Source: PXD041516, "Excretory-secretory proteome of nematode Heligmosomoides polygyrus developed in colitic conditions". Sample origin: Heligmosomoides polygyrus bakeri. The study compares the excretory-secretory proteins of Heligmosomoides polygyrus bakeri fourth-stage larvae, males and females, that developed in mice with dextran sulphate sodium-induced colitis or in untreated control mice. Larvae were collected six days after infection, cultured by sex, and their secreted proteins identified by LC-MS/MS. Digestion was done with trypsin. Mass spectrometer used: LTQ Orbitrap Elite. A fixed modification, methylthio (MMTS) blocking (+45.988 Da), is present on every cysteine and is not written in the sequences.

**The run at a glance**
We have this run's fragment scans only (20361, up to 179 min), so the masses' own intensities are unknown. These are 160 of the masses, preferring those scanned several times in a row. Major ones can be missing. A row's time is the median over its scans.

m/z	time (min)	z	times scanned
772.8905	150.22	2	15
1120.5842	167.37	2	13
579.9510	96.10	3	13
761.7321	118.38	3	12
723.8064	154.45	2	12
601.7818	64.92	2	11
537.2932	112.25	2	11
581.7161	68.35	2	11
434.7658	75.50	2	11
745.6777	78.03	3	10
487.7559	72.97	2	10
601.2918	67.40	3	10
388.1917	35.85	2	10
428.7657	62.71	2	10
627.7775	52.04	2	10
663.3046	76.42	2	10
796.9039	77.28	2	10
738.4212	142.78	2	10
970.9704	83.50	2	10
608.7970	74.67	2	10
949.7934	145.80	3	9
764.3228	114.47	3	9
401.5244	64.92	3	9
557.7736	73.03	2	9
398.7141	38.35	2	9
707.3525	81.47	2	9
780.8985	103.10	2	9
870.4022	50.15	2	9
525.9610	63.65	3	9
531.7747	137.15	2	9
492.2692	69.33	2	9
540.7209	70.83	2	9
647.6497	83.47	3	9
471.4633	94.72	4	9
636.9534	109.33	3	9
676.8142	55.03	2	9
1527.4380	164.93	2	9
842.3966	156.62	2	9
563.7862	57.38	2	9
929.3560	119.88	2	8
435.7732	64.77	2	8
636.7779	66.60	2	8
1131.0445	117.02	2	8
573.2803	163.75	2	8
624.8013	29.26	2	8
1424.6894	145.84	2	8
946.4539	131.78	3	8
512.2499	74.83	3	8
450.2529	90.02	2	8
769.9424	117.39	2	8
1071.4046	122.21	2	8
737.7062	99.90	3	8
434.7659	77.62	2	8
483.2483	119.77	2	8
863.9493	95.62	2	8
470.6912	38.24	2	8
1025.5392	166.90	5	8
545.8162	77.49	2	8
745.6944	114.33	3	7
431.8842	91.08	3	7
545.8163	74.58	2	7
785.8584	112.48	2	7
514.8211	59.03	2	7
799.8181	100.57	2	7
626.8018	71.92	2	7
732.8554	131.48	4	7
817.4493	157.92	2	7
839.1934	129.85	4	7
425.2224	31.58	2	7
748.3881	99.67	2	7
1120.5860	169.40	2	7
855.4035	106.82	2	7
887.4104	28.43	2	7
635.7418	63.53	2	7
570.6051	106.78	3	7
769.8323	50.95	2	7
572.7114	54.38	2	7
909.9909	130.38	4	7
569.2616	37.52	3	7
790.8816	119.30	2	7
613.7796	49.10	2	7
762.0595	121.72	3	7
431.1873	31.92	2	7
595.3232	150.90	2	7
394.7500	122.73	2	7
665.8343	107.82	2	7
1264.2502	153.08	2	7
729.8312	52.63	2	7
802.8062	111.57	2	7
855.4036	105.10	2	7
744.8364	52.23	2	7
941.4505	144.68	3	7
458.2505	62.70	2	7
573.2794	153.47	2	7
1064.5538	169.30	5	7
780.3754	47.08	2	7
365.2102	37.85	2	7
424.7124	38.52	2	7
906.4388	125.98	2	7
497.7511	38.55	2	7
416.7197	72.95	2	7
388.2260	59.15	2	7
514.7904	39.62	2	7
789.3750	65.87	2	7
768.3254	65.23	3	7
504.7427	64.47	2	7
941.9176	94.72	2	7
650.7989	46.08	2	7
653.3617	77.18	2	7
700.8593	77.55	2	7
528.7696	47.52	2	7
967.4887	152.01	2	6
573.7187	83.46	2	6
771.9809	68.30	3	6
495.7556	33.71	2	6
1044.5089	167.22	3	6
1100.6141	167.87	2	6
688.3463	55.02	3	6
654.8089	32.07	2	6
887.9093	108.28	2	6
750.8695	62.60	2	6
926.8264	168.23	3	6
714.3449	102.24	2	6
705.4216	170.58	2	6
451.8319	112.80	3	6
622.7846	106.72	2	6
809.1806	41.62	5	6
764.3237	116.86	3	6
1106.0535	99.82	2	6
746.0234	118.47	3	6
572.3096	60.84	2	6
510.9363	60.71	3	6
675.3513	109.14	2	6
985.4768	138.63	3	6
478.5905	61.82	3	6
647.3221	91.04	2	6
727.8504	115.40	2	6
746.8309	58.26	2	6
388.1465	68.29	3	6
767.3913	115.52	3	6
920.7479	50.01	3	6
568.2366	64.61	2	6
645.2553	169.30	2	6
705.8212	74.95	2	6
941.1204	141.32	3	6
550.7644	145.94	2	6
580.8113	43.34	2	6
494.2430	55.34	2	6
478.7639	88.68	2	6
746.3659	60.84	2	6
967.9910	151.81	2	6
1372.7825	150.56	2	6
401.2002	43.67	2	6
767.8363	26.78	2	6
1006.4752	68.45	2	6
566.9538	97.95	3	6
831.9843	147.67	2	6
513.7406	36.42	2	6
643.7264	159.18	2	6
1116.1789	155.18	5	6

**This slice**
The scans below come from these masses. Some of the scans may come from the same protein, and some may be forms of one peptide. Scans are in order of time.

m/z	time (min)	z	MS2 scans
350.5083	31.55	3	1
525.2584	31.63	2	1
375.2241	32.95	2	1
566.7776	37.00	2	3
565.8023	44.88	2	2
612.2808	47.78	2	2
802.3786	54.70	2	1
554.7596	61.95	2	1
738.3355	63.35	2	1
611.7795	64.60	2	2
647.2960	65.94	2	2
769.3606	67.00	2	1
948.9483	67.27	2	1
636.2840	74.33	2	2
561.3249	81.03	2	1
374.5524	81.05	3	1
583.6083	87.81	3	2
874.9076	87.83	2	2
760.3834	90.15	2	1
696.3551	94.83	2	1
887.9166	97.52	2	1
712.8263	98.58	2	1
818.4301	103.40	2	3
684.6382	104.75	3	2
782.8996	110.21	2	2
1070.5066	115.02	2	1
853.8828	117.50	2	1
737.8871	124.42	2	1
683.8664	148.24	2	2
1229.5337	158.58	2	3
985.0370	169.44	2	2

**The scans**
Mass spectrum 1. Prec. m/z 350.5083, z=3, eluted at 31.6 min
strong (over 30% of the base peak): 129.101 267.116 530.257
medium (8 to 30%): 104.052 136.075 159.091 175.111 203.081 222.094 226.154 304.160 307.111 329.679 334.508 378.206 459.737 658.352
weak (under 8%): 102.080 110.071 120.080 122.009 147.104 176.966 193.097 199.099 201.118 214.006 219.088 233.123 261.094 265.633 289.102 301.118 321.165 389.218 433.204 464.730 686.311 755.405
Sequences that fit:
* MYPKPEER, 99%
Protein: Peptidase_M13 domain-containing protein (HPBE_LOCUS15601, A0A3P8B1C5)
Annotated peaks: 104.05: imm(M); 136.08: imm(Y); 226.15: int PK; 265.63: y4²⁺; 267.12: a2; 304.16: y2; 321.17: y5-NH3²⁺; 329.68: y5²⁺; 378.21: y6²⁺; 389.22: int YPK; 433.20: y3; 459.74: y7²⁺; 530.26: y4; 658.35: y5; 755.41: y6

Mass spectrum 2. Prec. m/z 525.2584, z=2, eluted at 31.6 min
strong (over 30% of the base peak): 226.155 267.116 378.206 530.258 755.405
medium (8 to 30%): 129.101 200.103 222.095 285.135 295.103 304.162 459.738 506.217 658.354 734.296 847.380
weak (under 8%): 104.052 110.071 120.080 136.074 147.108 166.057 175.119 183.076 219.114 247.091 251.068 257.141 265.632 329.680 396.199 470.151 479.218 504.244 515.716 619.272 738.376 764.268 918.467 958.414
The same neutral mass as scan 1, in a different charge state and at about the same time. Recurring here: that scan's y2, y4, y4²⁺, y5, y5²⁺, y6, y6²⁺ and y7²⁺.
Sequences that fit:
* MYPKPEER, 99%
Protein: Peptidase_M13 domain-containing protein (HPBE_LOCUS15601, A0A3P8B1C5)
Annotated peaks: 104.05: imm(M); 136.07: imm(Y); 175.12: y1; 226.16: int PK; 265.63: y4²⁺; 267.12: a2; 304.16: y2; 329.68: y5²⁺; 378.21: y6²⁺; 459.74: y7²⁺; 530.26: y4; 658.35: y5; 738.38: y6-NH3; 755.41: y6; 918.47: y7

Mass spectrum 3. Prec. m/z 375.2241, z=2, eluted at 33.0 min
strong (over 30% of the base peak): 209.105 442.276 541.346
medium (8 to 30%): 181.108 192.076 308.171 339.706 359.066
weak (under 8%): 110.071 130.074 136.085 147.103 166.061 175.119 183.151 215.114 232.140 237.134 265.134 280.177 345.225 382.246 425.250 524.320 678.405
Sequences that fit:
* AHVPLGR, 99%
Protein: GLOBIN domain-containing protein (HPBE_LOCUS23787, A0A183GM68)
Annotated peaks: 110.07: imm(H); 175.12: y1; 181.11: a2; 209.11: b2; 215.11: y2-NH3; 232.14: y2; 237.13: int HV; 280.18: a3; 308.17: b3; 339.71: y6²⁺; 345.23: y3; 425.25: y4-NH3; 442.28: y4; 524.32: y5-NH3; 541.35: y5; 678.41: y6

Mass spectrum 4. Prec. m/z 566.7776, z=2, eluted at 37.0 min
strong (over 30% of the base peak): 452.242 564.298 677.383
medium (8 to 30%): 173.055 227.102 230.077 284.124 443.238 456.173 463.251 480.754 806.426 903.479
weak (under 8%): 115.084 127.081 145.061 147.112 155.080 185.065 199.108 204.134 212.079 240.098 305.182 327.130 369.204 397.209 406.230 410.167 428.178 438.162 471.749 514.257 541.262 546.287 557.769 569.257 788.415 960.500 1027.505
Sequences that fit:
* DGGPEITGTTGK, 99%
Protein: Plasmid stabilization protein (HPBE_LOCUS12266, A0A183FVD7)
Annotated peaks: 145.06: a2; 147.11: y1; 173.06: b2; 199.11: int PE-CO; 204.13: y2; 227.10: int PE; 230.08: b3; 284.12: int GPE; 305.18: y3; 327.13: b4; 397.21: int GPEI; 406.23: y4; 428.18: a5; 438.16: b5-H2O; 443.24: y9-H2O²⁺; 452.24: y9²⁺; 456.17: b5; 463.25: y5; 471.75: y10-H2O²⁺; 480.75: y10²⁺; 541.26: a6; 546.29: y6-H2O; 557.77: precursor-H2O²⁺; 564.30: y6; 569.26: b6; 677.38: y7; 788.42: y8-H2O; 806.43: y8; 903.48: y9; 960.50: y10

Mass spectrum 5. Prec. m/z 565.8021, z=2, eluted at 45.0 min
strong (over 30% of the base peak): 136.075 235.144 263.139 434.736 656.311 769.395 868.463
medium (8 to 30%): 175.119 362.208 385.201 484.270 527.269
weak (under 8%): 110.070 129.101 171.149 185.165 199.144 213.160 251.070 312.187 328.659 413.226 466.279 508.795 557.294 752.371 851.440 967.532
Sequences that fit:
* YVVLENTHR, 99%
Protein: Intermediate filament protein A (HPBE_LOCUS11501, A0A3P8CL22)
Annotated peaks: 110.07: imm(H); 136.08: imm(Y); 171.15: int VV-CO; 175.12: y1; 185.17: int VL-CO; 199.14: int VV; 213.16: int VL; 235.14: a2; 263.14: b2; 328.66: y5²⁺; 362.21: b3; 385.20: y6²⁺; 413.23: y3; 434.74: y7²⁺; 484.27: y8²⁺; 527.27: y4; 557.29: precursor-NH3²⁺; 656.31: y5; 752.37: y6-NH3; 769.40: y6; 851.44: y7-NH3; 868.46: y7; 967.53: y8

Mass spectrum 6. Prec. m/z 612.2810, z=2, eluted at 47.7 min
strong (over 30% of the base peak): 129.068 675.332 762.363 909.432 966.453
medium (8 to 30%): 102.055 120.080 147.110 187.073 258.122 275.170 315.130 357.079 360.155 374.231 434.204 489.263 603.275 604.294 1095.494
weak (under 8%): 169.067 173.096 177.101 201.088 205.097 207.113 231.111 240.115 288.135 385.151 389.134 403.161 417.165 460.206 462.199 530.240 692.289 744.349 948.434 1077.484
Sequences that fit:
* GAEGFSADDVQK, 99%
Protein: GLOBIN domain-containing protein (HPBE_LOCUS23787, A0A183GM68)
Annotated peaks: 102.06: imm(E); 120.08: imm(F); 177.10: int GF-CO; 187.07: int EG; 201.09: int AE; 205.10: int GF; 275.17: y2; 315.13: b4; 434.20: a5; 462.20: b5; 489.26: y4; 603.28: precursor-H2O²⁺; 604.29: y5; 675.33: y6; 744.35: y7-H2O; 762.36: y7; 909.43: y8; 948.43: y9-H2O; 966.45: y9; 1077.48: y10-H2O; 1095.49: y10

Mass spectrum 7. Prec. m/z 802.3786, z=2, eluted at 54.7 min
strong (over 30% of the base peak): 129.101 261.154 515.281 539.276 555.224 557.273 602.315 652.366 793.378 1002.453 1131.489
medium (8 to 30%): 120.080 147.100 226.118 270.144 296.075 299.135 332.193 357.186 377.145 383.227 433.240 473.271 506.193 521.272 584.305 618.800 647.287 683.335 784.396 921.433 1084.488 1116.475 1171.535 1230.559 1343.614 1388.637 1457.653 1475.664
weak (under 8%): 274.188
Sequences that fit:
* KSGTVEGFDYSTANK, 90%
Protein: Cytochrome c domain-containing protein (HPBE_LOCUS26287, A0A183GUB8)
Annotated peaks: 120.08: imm(F); 129.10: y1-H2O; 261.15: y2; 332.19: y3; 433.24: y4; 473.27: b5; 584.31: b6-H2O; 602.32: b6; 683.34: y6; 793.38: precursor-H2O²⁺; 921.43: b9; 1002.45: y9; 1084.49: b10; 1131.49: y10; 1171.54: b11; 1230.56: y11; 1343.61: b13; 1388.64: y13; 1457.65: b14; 1475.66: y14

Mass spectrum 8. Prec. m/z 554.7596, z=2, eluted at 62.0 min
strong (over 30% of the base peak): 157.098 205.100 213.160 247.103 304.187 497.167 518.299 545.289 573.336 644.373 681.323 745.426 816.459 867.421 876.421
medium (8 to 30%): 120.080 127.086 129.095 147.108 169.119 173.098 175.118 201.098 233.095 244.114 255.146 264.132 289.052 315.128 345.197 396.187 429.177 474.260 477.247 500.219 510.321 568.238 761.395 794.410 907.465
Sequences that fit:
* TMDNEPVFR, 99%
Protein: GLOBIN domain-containing protein (HPBE_LOCUS23787, A0A183GM68)
Annotated peaks: 120.08: imm(F); 175.12: y1; 205.10: a2; 233.10: b2; 761.40: y6; 876.42: y7

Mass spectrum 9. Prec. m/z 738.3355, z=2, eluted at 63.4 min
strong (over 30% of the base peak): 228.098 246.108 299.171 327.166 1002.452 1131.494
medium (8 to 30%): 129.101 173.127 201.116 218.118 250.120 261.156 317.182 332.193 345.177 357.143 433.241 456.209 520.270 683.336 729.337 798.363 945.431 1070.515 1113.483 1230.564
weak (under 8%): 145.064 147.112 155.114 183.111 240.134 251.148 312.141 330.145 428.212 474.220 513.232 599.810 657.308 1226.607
Against scan 7, this peptide measures about 128.09 Da lighter. Recurring here: scan 7's y2, y3, y4, y6, y9, y10 and y11. Shifted by that mass: that scan's b5 to 345.18 (b4 here), b6 to 474.22 (b5 here).
Sequences that fit:
* SGTVEGFDYSTANK, 99%
Protein: Cytochrome c domain-containing protein (HPBE_LOCUS26287, A0A183GUB8)
Annotated peaks: 129.10: y1-H2O; 147.11: y1; 228.10: b3-H2O; 246.11: b3; 261.16: y2; 317.18: a4; 327.17: b4-H2O; 332.19: y3; 345.18: b4; 433.24: y4; 456.21: b5-H2O; 474.22: b5; 513.23: b6-H2O; 520.27: y5; 657.31: y12-H2O²⁺; 683.34: y6; 729.34: precursor-H2O²⁺; 798.36: y7; 945.43: y8; 1002.45: y9; 1113.48: y10-H2O; 1131.49: y10; 1230.56: y11

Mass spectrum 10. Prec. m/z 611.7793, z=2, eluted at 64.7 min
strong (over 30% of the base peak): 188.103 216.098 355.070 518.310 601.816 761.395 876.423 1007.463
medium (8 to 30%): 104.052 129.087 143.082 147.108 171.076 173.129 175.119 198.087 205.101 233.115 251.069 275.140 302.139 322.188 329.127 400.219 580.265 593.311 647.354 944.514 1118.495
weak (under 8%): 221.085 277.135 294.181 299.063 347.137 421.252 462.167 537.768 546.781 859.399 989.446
Compared with scan 8, the neutral mass is about 114.04 Da heavier. Recurring here: scan 8's y1, y6 and y7. Shifted by that mass: that scan's b2 to 347.14 (b3 here).
Sequences that fit:
* NTMDNEPVFR, 99%
Protein: GLOBIN domain-containing protein (HPBE_LOCUS23787, A0A183GM68)
Annotated peaks: 104.05: imm(M); 175.12: y1; 188.10: a2; 198.09: b2-H2O; 216.10: b2; 322.19: y2; 329.13: b3-H2O; 347.14: b3; 421.25: y3; 462.17: b4; 518.31: y4; 647.35: y5; 761.40: y6; 859.40: y7-NH3; 876.42: y7; 989.45: y8-H2O; 1007.46: y8

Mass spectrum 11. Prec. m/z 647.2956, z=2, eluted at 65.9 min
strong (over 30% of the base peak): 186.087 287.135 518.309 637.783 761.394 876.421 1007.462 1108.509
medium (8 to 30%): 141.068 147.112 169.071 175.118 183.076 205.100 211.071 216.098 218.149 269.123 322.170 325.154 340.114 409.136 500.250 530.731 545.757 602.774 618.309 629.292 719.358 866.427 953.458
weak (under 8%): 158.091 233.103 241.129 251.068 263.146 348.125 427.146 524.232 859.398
Relative to scan 10, the neutral mass is about 71.03 Da heavier. Shared peaks include that scan's y1, y4, y6, y7 and y8. Moved by the same mass: scan 10's b2 to 287.14 (b3 here).
Sequences that fit:
* ANTMDNEPVFR, 99%
Protein: GLOBIN domain-containing protein (HPBE_LOCUS23787, A0A183GM68)
Annotated peaks: 158.09: a2; 175.12: y1; 186.09: b2; 216.10: int NT; 269.12: b3-H2O; 287.14: b3; 348.13: int TMD; 518.31: y4; 545.76: y9-H2O²⁺; 602.77: y10-H2O²⁺; 761.39: y6; 859.40: y7-NH3; 876.42: y7; 1007.46: y8; 1108.51: y9

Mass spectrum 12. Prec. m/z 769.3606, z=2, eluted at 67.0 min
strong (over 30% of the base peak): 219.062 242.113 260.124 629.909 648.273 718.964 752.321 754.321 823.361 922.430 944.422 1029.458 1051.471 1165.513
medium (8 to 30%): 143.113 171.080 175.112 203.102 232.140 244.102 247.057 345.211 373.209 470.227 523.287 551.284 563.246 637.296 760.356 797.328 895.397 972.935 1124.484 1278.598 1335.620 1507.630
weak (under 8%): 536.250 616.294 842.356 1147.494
Sequences that fit:
* TTGINEVADTETMR, 99%
Protein: Intermediate filament protein A (HPBE_LOCUS11501, A0A3P8CL22)
Annotated peaks: 203.10: b2; 242.11: b3-H2O; 260.12: b3; 345.21: a4; 373.21: b4; 470.23: b5-NH3; 536.25: y4; 616.29: b6; 637.30: y5; 752.32: y6; 760.36: precursor-H2O²⁺; 823.36: y7; 922.43: y8; 1051.47: y9; 1147.49: y10-H2O; 1165.51: y10; 1278.60: y11; 1335.62: y12

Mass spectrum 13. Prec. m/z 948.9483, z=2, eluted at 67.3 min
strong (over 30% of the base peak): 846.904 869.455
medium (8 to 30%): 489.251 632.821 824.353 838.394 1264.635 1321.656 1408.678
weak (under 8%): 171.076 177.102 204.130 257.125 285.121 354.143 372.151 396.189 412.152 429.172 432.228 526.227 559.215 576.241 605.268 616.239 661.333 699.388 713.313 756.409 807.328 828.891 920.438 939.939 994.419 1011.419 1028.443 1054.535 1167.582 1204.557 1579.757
Sequences that fit:
* GFP(+15.99)GNSGPP(+15.99)GQP(+15.99)GPIGPMGK, 90%
Protein: Col_cuticle_N domain-containing protein (HPBE_LOCUS8395, A0A183FM27)
Annotated peaks: 171.08: int P(+15.99)G; 177.10: a2; 285.12: int P(+15.99)GN; 372.15: int P(+15.99)GNS; 396.19: int PP(+15.99)GQ; 429.17: int P(+15.99)GNSG; 432.23: y4; 489.25: y5; 526.23: int P(+15.99)GNSGP; 559.22: b6-NH3; 576.24: b6; 616.24: b7-NH3; 632.82: y13²⁺; 661.33: y14²⁺; 699.39: y7; 756.41: y8; 838.39: y18-NH3²⁺; 846.90: y18²⁺; 869.46: y9; 920.44: y19²⁺; 939.94: precursor-H2O²⁺; 1011.42: b11-NH3; 1028.44: b11; 1054.54: y11; 1167.58: y12; 1264.64: y13; 1321.66: y14; 1408.68: y15; 1579.76: y17

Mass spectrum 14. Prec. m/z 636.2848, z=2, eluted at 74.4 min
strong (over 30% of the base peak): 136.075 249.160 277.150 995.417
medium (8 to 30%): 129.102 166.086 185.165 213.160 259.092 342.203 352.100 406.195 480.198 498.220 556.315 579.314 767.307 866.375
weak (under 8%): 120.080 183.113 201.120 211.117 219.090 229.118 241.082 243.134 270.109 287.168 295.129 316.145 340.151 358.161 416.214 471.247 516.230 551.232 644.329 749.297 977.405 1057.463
Sequences that fit:
* YIEVESAKPCS, 99%
Protein: Cytochrome c domain-containing protein (HPBE_LOCUS26287, A0A183GUB8)
Annotated peaks: 136.08: imm(Y); 229.12: int EV; 243.13: int IE; 249.16: a2; 340.15: int EVE-H2O; 342.20: int IEV; 352.10: y3; 358.16: int EVE; 406.20: b3; 416.21: int ESAK; 471.25: int IEVE; 480.20: y4; 551.23: y5; 749.30: y7-H2O; 767.31: y7; 866.38: y8; 977.41: y9-H2O; 995.42: y9

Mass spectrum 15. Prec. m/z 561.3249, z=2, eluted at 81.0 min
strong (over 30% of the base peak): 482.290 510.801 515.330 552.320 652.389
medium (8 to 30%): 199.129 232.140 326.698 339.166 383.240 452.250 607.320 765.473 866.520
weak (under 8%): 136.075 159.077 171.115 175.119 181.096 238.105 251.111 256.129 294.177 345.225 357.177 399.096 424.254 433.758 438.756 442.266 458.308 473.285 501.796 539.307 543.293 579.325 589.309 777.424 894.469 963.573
Sequences that fit:
* TGPTLHGLIGR, 99%
Protein: Cytochrome c domain-containing protein (HPBE_LOCUS26287, A0A183GUB8)
Annotated peaks: 159.08: b2; 175.12: y1; 232.14: y2; 256.13: b3; 326.70: y6²⁺; 339.17: b4-H2O; 345.23: y3; 357.18: b4; 383.24: y7²⁺; 452.25: b5-H2O; 458.31: y4; 473.29: y9-H2O²⁺; 482.29: y9²⁺; 501.80: y10-H2O²⁺; 510.80: y10²⁺; 515.33: y5; 552.32: precursor-H2O²⁺; 579.33: a6; 589.31: b6-H2O; 607.32: b6; 652.39: y6; 765.47: y7; 777.42: b8; 866.52: y8; 963.57: y9

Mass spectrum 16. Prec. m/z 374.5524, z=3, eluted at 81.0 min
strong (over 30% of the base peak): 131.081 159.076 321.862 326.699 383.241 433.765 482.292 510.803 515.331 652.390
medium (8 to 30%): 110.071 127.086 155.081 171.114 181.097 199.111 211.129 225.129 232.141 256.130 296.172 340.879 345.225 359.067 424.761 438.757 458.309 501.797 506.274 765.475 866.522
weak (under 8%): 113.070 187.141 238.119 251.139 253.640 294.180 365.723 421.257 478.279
Same neutral mass as scan 15, at another charge and at about the same time. Shared peaks include that scan's y5, y6, y6²⁺, y7, y7²⁺, y8, y9²⁺ and y10²⁺.
Sequences that fit:
* TGPTLHGLIGR, 99%
Protein: Cytochrome c domain-containing protein (HPBE_LOCUS26287, A0A183GUB8)
Annotated peaks: 110.07: imm(H); 127.09: int GP-CO; 131.08: a2; 155.08: int GP; 159.08: b2; 171.11: int GL; 232.14: y2; 238.12: b3-H2O; 256.13: b3; 321.86: y9³⁺; 326.70: y6²⁺; 345.23: y3; 383.24: y7²⁺; 421.26: int LHGL; 424.76: y8-H2O²⁺; 433.77: y8²⁺; 458.31: y4; 482.29: y9²⁺; 501.80: y10-H2O²⁺; 506.27: int PTLHG; 510.80: y10²⁺; 515.33: y5; 652.39: y6; 765.48: y7; 866.52: y8

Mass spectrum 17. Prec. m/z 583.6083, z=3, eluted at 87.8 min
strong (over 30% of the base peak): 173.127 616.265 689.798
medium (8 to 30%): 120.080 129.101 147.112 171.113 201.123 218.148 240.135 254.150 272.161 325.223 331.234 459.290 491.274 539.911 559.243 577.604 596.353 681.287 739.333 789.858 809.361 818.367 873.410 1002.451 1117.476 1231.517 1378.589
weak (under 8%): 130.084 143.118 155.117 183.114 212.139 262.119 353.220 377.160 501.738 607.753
Sequences that fit:
* LGTVFNDECQHQLAK, 99%
Protein: GLOBIN domain-containing protein (HPBE_LOCUS23787, A0A183GM68)
Annotated peaks: 120.08: imm(F); 129.10: y1-H2O; 143.12: a2; 147.11: y1; 171.11: b2; 201.12: y2-NH3; 218.15: y2; 254.15: b3-H2O; 262.12: int FN; 272.16: b3; 331.23: y3; 353.22: b4-H2O; 459.29: y4; 559.24: y9²⁺; 577.60: precursor-H2O³⁺; 596.35: y5; 607.75: y10-NH3²⁺; 616.27: y10²⁺; 681.29: y11-NH3²⁺; 689.80: y11²⁺; 739.33: y12²⁺; 789.86: y13²⁺; 809.36: y14-H2O²⁺; 818.37: y14²⁺; 873.41: y7; 1002.45: y8; 1117.48: y9; 1231.52: y10; 1378.59: y11

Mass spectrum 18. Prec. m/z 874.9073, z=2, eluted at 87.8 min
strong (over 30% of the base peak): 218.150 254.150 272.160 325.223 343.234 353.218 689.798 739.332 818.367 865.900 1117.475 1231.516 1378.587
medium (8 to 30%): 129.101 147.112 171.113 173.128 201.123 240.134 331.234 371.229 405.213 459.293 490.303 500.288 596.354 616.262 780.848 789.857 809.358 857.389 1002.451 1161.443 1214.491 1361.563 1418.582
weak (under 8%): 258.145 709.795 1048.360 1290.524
Same neutral mass as scan 17, in a different charge state and at about the same time. Recurring here: that scan's y9, y10, y10²⁺, y11, y11²⁺, y12²⁺, y13²⁺ and y14²⁺.
Sequences that fit:
* LGTVFNDECQHQLAK, 99%
Protein: GLOBIN domain-containing protein (HPBE_LOCUS23787, A0A183GM68)
Annotated peaks: 129.10: y1-H2O; 147.11: y1; 171.11: b2; 201.12: y2-NH3; 218.15: y2; 240.13: int GTV-H2O; 254.15: b3-H2O; 258.15: int GTV; 272.16: b3; 331.23: y3; 343.23: a4; 353.22: b4-H2O; 371.23: b4; 405.21: int GTVF; 459.29: y4; 500.29: b5-H2O; 596.35: y5; 616.26: y10²⁺; 689.80: y11²⁺; 709.80: b12²⁺; 739.33: y12²⁺; 780.85: y13-H2O²⁺; 789.86: y13²⁺; 809.36: y14-H2O²⁺; 818.37: y14²⁺; 865.90: precursor-H2O²⁺; 1002.45: y8; 1117.48: y9; 1214.49: y10-NH3; 1231.52: y10; 1290.52: b11; 1361.56: y11-NH3; 1378.59: y11; 1418.58: b12

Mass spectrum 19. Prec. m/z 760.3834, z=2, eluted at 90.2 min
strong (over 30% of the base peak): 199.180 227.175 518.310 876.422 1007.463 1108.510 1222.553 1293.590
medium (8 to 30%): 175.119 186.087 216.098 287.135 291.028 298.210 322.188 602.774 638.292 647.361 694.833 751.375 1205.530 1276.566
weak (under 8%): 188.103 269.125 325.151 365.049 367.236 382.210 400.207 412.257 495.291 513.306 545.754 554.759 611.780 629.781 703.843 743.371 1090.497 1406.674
Compared with scan 11, this peptide measures about 226.18 Da heavier. Shared peaks include that scan's y1, y4, y7, y8 and y9. Shifted by that mass: scan 11's b2 to 412.26 (b4 here), b3 to 513.31 (b5 here).
Sequences that fit:
* ILANTMDNEPVFR, 99%
Protein: GLOBIN domain-containing protein (HPBE_LOCUS23787, A0A183GM68)
Annotated peaks: 175.12: y1; 186.09: int AN; 188.10: int NT-CO; 199.18: a2; 216.10: int NT; 227.18: b2; 269.13: int ANT-H2O; 287.14: int ANT; 298.21: b3; 322.19: y2; 412.26: b4; 495.29: b5-H2O; 513.31: b5; 518.31: y4; 545.75: y9-H2O²⁺; 554.76: y9²⁺; 602.77: y10-H2O²⁺; 611.78: y10²⁺; 638.29: y11-H2O²⁺; 694.83: y12-H2O²⁺; 703.84: y12²⁺; 751.38: precursor-H2O²⁺; 876.42: y7; 1007.46: y8; 1090.50: y9-H2O; 1108.51: y9; 1205.53: y10-NH3; 1222.55: y10; 1276.57: y11-NH3; 1293.59: y11; 1406.67: y12

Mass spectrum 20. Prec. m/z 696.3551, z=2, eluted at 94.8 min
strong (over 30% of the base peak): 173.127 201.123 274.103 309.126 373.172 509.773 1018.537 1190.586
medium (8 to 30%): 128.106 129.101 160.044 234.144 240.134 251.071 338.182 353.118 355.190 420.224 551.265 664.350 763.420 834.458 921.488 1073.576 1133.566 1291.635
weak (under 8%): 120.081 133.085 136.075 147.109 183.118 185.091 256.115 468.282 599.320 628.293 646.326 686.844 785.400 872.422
Sequences that fit:
* VTGDPSAVIMWSK at M+1, 99%
Protein: Basement membrane proteoglycan (HPBE_LOCUS6494, A0A183FI25)
Annotated peaks: 129.10: y1-H2O; 173.13: a2; 185.09: int PS; 201.12: b2; 234.14: y2; 240.13: b3-H2O; 274.10: int TGD; 373.17: b4; 420.22: y3; 468.28: int PSAVI; 509.77: y9²⁺; 551.27: y4; 599.32: int PSAVIM; 628.29: b7; 646.33: y12²⁺; 664.35: y5; 686.84: precursor-H2O²⁺; 763.42: y6; 834.46: y7; 921.49: y8; 1018.54: y9; 1133.57: y10; 1190.59: y11; 1291.64: y12

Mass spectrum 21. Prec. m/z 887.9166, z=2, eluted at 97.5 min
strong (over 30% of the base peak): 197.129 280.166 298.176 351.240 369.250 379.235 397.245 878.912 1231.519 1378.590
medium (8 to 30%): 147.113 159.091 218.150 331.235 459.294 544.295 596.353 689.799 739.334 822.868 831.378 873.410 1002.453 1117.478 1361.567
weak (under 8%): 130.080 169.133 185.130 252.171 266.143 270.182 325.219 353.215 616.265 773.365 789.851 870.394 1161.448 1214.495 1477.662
Compared with scan 17, this peptide measures about 26.02 Da heavier. Shared peaks include that scan's y8, y9, y10, y10²⁺, y11, y11²⁺, y12²⁺ and y13²⁺. Shifted by that mass: scan 17's b2 to 197.13, b3 to 298.18.
Sequences that fit:
* (+26.02)-LGTVFNDECQHQLAK, 80%
Protein: GLOBIN domain-containing protein (HPBE_LOCUS23787, A0A183GM68), if the peptide is right
Annotated peaks: 147.11: y1; 169.13: a2; 185.13: int LA; 197.13: b2; 218.15: y2; 270.18: a3; 280.17: b3-H2O; 298.18: b3; 331.24: y3; 369.25: a4; 379.24: b4-H2O; 397.25: b4; 459.29: y4; 596.35: y5; 616.27: y10²⁺; 689.80: y11²⁺; 739.33: y12²⁺; 789.85: y13²⁺; 873.41: y7; 878.91: precursor-H2O²⁺; 1002.45: y8; 1117.48: y9; 1214.50: y10-NH3; 1231.52: y10; 1361.57: y11-NH3; 1378.59: y11; 1477.66: y12

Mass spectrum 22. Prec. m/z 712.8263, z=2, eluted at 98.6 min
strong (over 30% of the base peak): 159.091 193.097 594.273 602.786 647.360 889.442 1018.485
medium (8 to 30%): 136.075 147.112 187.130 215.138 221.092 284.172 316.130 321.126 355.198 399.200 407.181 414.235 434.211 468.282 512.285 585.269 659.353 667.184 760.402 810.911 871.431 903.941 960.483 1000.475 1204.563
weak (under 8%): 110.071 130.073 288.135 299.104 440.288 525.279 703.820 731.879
Sequences that fit:
* GYWEETFLDHK, 99%
Protein: Gal_mutarotas_2 domain-containing protein (HPBE_LOCUS12778, A0A3P7Z0W7)
Annotated peaks: 110.07: imm(H); 136.08: imm(Y); 147.11: y1; 159.09: imm(W); 193.10: a2; 221.09: b2; 284.17: y2; 288.14: int WE-CO; 316.13: int WE; 399.20: y3; 512.29: y4; 594.27: y9-NH3²⁺; 602.79: y9²⁺; 659.35: y5; 703.82: precursor-H2O²⁺; 760.40: y6; 871.43: y7-H2O; 889.44: y7; 1000.48: y8-H2O; 1018.49: y8; 1204.56: y9

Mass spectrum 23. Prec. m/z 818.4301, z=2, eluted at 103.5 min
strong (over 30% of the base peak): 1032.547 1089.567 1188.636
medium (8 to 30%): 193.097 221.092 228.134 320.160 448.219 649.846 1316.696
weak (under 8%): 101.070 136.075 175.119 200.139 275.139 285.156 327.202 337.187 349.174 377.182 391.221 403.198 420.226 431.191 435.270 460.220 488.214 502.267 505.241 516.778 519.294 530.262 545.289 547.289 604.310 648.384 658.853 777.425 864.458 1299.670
Sequences that fit:
* GYVQVGPASENVFLR, 75%
Annotated peaks: 101.07: imm(Q); 136.08: imm(Y); 175.12: y1; 193.10: a2; 200.14: int VQ-CO; 221.09: b2; 228.13: int VQ; 285.16: int QVG; 320.16: b3; 327.20: int VQV; 420.23: a4; 431.19: b4-NH3; 435.27: y3; 448.22: b4; 516.78: y9²⁺; 519.29: a5; 530.26: b5-NH3; 545.29: y10²⁺; 547.29: b5; 604.31: b6; 648.38: y5; 649.85: y12-H2O²⁺; 658.85: y12²⁺; 777.43: y6; 864.46: y7; 1032.55: y9; 1089.57: y10; 1188.64: y11; 1299.67: y12-NH3; 1316.70: y12

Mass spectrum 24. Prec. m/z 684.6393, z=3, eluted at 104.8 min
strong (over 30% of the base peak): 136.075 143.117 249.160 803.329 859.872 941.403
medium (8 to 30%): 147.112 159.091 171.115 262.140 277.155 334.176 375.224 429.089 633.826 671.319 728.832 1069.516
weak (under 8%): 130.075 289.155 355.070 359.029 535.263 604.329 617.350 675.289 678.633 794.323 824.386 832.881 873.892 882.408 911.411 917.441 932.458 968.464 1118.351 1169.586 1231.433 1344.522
Sequences that fit:
* GIYICDGSQHEADEIIDK, 99%
Protein: Phosphoenolpyruvate carboxykinase [GTP] (A0A183FUW9)
Annotated peaks: 136.08: imm(Y); 143.12: a2; 147.11: y1; 171.12: b2; 249.16: int IY-CO; 262.14: y2; 277.16: int IY; 334.18: b3; 375.22: y3; 535.26: y9²⁺; 617.35: y5; 671.32: y12²⁺; 678.63: precursor-H2O³⁺; 728.83: y13²⁺; 794.32: y14-H2O²⁺; 803.33: y14²⁺; 859.87: y15²⁺; 932.46: y8; 941.40: y16²⁺; 1069.52: y9

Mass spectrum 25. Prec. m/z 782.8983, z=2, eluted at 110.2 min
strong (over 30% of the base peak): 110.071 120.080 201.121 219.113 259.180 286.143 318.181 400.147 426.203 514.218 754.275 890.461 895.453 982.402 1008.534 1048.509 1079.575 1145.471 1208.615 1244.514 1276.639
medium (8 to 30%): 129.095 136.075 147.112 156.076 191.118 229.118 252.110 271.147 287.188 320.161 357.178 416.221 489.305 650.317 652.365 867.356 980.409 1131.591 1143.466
Sequences that fit:
* DLGAEALNEYLQTK, 99%
Protein: 10-formyltetrahydrofolate dehydrogenase (HPBE_LOCUS10550, A0A3P7YDJ0)
Annotated peaks: 136.08: imm(Y); 147.11: y1; 201.12: a2; 229.12: b2; 286.14: b3; 357.18: b4; 489.31: y4; 652.37: y5; 895.45: y7; 1008.53: y8; 1079.58: y9; 1208.62: y10

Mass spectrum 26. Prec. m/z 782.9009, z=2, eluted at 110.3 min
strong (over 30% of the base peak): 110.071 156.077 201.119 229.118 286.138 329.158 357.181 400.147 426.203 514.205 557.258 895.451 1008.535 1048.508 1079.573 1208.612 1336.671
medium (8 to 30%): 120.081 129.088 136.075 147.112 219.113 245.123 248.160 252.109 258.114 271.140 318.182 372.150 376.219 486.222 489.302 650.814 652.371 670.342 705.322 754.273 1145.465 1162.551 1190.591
Same precursor as scan 25 and at about the same time. Shared peaks include that scan's b4, y1, y4, y5, y7, y8, y9 and y10.
Sequences that fit:
* DLGAEALNEYLQTK, 90%
Protein: 10-formyltetrahydrofolate dehydrogenase (HPBE_LOCUS10550, A0A3P7YDJ0)
Annotated peaks: 136.08: imm(Y); 147.11: y1; 229.12: b2; 248.16: y2; 286.14: b3; 357.18: b4; 376.22: y3; 486.22: b5; 489.30: y4; 557.26: b6; 652.37: y5; 670.34: b7; 895.45: y7; 1008.54: y8; 1079.57: y9; 1190.59: y10-H2O; 1208.61: y10; 1336.67: y12

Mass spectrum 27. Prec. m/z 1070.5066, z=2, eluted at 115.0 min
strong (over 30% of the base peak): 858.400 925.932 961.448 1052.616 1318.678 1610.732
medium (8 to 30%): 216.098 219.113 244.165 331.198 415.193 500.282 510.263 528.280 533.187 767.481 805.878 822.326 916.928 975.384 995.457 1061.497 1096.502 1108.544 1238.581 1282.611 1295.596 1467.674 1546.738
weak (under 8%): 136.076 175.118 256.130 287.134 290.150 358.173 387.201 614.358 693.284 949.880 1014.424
Sequences that fit:
* FAAPASQCPIIHPDWESPK, 99%
Protein: Phosphoenolpyruvate carboxykinase [GTP] (A0A183FUW9)
Annotated peaks: 216.10: int SQ; 219.11: b2; 244.17: y2; 256.13: int PAS; 287.13: int ASQ; 290.15: b3; 331.20: y3; 387.20: b4; 533.19: int PASQC; 822.33: b8; 858.40: y7; 916.93: y16-H2O²⁺; 925.93: y16²⁺; 961.45: y17²⁺; 995.46: y8; 1061.50: precursor-H2O²⁺; 1108.54: y9; 1282.61: b12; 1318.68: y11; 1467.67: y12

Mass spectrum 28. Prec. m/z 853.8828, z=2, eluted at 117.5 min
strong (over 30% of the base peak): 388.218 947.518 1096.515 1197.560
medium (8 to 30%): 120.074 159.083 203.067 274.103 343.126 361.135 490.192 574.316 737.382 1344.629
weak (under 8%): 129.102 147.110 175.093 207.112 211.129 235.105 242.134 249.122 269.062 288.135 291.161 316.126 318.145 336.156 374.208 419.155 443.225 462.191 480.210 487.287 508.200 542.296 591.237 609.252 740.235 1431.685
Sequences that fit:
* SDASFTCPIYSVPGSK at M+2, 90%
Protein: Basement membrane proteoglycan (HPBE_LOCUS6494, A0A183FI25)
Annotated peaks: 129.10: y1-H2O; 147.11: y1; 203.07: b2; 207.11: int SF-CO; 235.11: int SF; 249.12: int FT; 274.10: b3; 318.15: int SFT-H2O; 336.16: int SFT; 343.13: b4-H2O; 361.14: b4; 374.21: int PIY; 388.22: y4; 480.21: a5; 487.29: y5; 490.19: b5-H2O; 508.20: b5; 574.32: y6; 591.24: b6-H2O; 609.25: b6; 737.38: y7; 740.24: b7-H2O; 947.52: y9; 1096.52: y10; 1197.56: y11; 1344.63: y12

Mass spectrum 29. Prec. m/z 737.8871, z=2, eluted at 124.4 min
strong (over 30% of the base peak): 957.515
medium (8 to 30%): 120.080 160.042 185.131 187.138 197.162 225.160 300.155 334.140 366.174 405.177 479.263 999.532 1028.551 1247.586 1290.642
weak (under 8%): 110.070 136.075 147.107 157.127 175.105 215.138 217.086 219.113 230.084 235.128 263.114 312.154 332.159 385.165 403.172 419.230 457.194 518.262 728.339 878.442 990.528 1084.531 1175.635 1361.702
Sequences that fit:
* IADFAPEVAWVTR, 90%
Protein: proline--tRNA ligase (HPBE_LOCUS5599, A0A3P7XHK6)
Annotated peaks: 120.08: imm(F); 185.13: b2; 219.11: int FA; 300.16: b3; 334.14: int ADF; 405.18: int ADFA; 479.26: y8²⁺; 518.26: b5; 957.52: y8; 1028.55: y9; 1175.64: y10; 1290.64: y11; 1361.70: y12

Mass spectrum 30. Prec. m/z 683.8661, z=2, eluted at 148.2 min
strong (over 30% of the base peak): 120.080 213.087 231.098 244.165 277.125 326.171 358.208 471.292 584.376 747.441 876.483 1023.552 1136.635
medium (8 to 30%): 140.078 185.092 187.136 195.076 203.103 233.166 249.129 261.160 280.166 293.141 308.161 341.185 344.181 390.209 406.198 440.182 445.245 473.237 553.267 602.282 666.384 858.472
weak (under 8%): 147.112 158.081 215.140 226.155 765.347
Sequences that fit:
* ETLFEYLLNPK, 99%
Protein: Cytochrome c domain-containing protein (HPBE_LOCUS26287, A0A183GUB8)
Annotated peaks: 120.08: imm(F); 147.11: y1; 203.10: a2; 213.09: b2-H2O; 215.14: int TL; 226.16: y2-H2O; 231.10: b2; 233.17: int LF-CO; 244.17: y2; 261.16: int LF; 326.17: b3-H2O; 341.19: y3-NH3; 344.18: b3; 358.21: y3; 406.20: int EYL; 440.18: int FEY; 471.29: y4; 473.24: b4-H2O; 553.27: int LFEY; 584.38: y5; 602.28: b5-H2O; 747.44: y6; 765.35: b6-H2O; 858.47: y7-H2O; 876.48: y7; 1023.55: y8; 1136.64: y9

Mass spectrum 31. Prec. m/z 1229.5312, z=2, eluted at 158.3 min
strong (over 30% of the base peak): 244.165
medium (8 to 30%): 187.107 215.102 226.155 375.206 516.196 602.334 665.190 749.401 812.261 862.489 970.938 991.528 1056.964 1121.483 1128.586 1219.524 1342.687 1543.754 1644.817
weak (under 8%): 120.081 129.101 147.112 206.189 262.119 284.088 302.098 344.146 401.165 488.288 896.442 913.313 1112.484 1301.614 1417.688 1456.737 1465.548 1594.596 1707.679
Sequences that fit: not identified

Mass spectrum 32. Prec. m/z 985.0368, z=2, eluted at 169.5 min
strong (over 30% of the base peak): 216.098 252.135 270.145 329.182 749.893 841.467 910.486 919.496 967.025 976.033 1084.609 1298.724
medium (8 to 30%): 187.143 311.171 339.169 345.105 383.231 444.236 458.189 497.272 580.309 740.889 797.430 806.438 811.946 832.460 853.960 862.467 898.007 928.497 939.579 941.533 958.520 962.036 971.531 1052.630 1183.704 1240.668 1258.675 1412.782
Sequences that fit: unassigned

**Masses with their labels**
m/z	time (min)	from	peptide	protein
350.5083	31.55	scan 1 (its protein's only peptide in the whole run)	MYPKPEER	Peptidase_M13 domain-containing protein (A0A3P8B1C5) (rests on one peptide)
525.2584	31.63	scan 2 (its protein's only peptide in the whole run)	MYPKPEER	Peptidase_M13 domain-containing protein (A0A3P8B1C5) (rests on one peptide)
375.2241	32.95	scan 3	AHVPLGR	GLOBIN domain-containing protein (A0A183GM68)
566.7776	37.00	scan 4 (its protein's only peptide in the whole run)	DGGPEITGTTGK	Plasmid stabilization protein (A0A183FVD7) (rests on one peptide)
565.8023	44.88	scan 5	YVVLENTHR	Intermediate filament protein A (A0A3P8CL22)
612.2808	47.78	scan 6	GAEGFSADDVQK	GLOBIN domain-containing protein (A0A183GM68)
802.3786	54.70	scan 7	KSGTVEGFDYSTANK	Cytochrome c domain-containing protein (A0A183GUB8)
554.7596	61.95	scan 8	TMDNEPVFR	GLOBIN domain-containing protein (A0A183GM68)
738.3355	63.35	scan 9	SGTVEGFDYSTANK	Cytochrome c domain-containing protein (A0A183GUB8)
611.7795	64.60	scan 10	NTMDNEPVFR	GLOBIN domain-containing protein (A0A183GM68)
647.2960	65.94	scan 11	ANTMDNEPVFR	GLOBIN domain-containing protein (A0A183GM68)
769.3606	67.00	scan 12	TTGINEVADTETMR	Intermediate filament protein A (A0A3P8CL22)
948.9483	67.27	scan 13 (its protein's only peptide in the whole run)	GFP(+15.99)GNSGPP(+15.99)GQP(+15.99)GPIGPMGK	Col_cuticle_N domain-containing protein (A0A183FM27) (rests on one peptide)
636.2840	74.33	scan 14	YIEVESAKPCS	Cytochrome c domain-containing protein (A0A183GUB8)
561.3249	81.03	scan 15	TGPTLHGLIGR	Cytochrome c domain-containing protein (A0A183GUB8)
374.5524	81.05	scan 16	TGPTLHGLIGR	Cytochrome c domain-containing protein (A0A183GUB8)
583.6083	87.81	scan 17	LGTVFNDECQHQLAK	GLOBIN domain-containing protein (A0A183GM68)
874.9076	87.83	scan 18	LGTVFNDECQHQLAK	GLOBIN domain-containing protein (A0A183GM68)
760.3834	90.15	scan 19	ILANTMDNEPVFR	GLOBIN domain-containing protein (A0A183GM68)
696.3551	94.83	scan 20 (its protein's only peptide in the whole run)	VTGDPSAVIMWSK at M+1	Basement membrane proteoglycan (A0A183FI25) (rests on one peptide)
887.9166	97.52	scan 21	(+26.02)-LGTVFNDECQHQLAK (uncertain)	GLOBIN domain-containing protein (A0A183GM68), if the peptide is right
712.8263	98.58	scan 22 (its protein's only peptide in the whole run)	GYWEETFLDHK	Gal_mutarotas_2 domain-containing protein (A0A3P7Z0W7) (rests on one peptide)
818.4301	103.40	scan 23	GYVQVGPASENVFLR (uncertain)	-
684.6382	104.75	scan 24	GIYICDGSQHEADEIIDK	Phosphoenolpyruvate carboxykinase [GTP] (A0A183FUW9)
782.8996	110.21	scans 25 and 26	DLGAEALNEYLQTK	10-formyltetrahydrofolate dehydrogenase (A0A3P7YDJ0)
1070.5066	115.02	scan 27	FAAPASQCPIIHPDWESPK	Phosphoenolpyruvate carboxykinase [GTP] (A0A183FUW9)
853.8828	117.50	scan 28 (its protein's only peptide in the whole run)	SDASFTCPIYSVPGSK at M+2	Basement membrane proteoglycan (A0A183FI25) (rests on one peptide)
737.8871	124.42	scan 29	IADFAPEVAWVTR	proline--tRNA ligase (A0A3P7XHK6)
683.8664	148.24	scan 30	ETLFEYLLNPK	Cytochrome c domain-containing protein (A0A183GUB8)
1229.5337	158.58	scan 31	unknown	-
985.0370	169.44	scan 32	unknown	-

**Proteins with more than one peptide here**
- Scans 3, 6, 8, 10, 11, 17, 18 and 19: 7 peptides of GLOBIN domain-containing protein (HPBE_LOCUS23787, A0A183GM68). These scans cover residues 13-19, 45-56, 73-85 and 133-147 of its 153 residues. Scan 21 may belong here too.
- Scans 5 and 12: 2 peptides of Intermediate filament protein A (HPBE_LOCUS11501, A0A3P8CL22). These scans cover residues 434-447 and 478-486 of its 578 residues.
- Scans 7, 9, 14, 15, 16 and 30: 5 peptides of Cytochrome c domain-containing protein (HPBE_LOCUS26287, A0A183GUB8). These scans cover residues 42-67, 76-86 and 111-121 of its 121 residues.
- Scans 20 and 28: 2 peptides of Basement membrane proteoglycan (HPBE_LOCUS6494, A0A183FI25). These scans cover residues 829-844 and 927-939 of its 964 residues.
- Scans 24 and 27: 2 peptides of Phosphoenolpyruvate carboxykinase [GTP] (A0A183FUW9). These scans cover residues 35-52 and 401-419 of its 617 residues.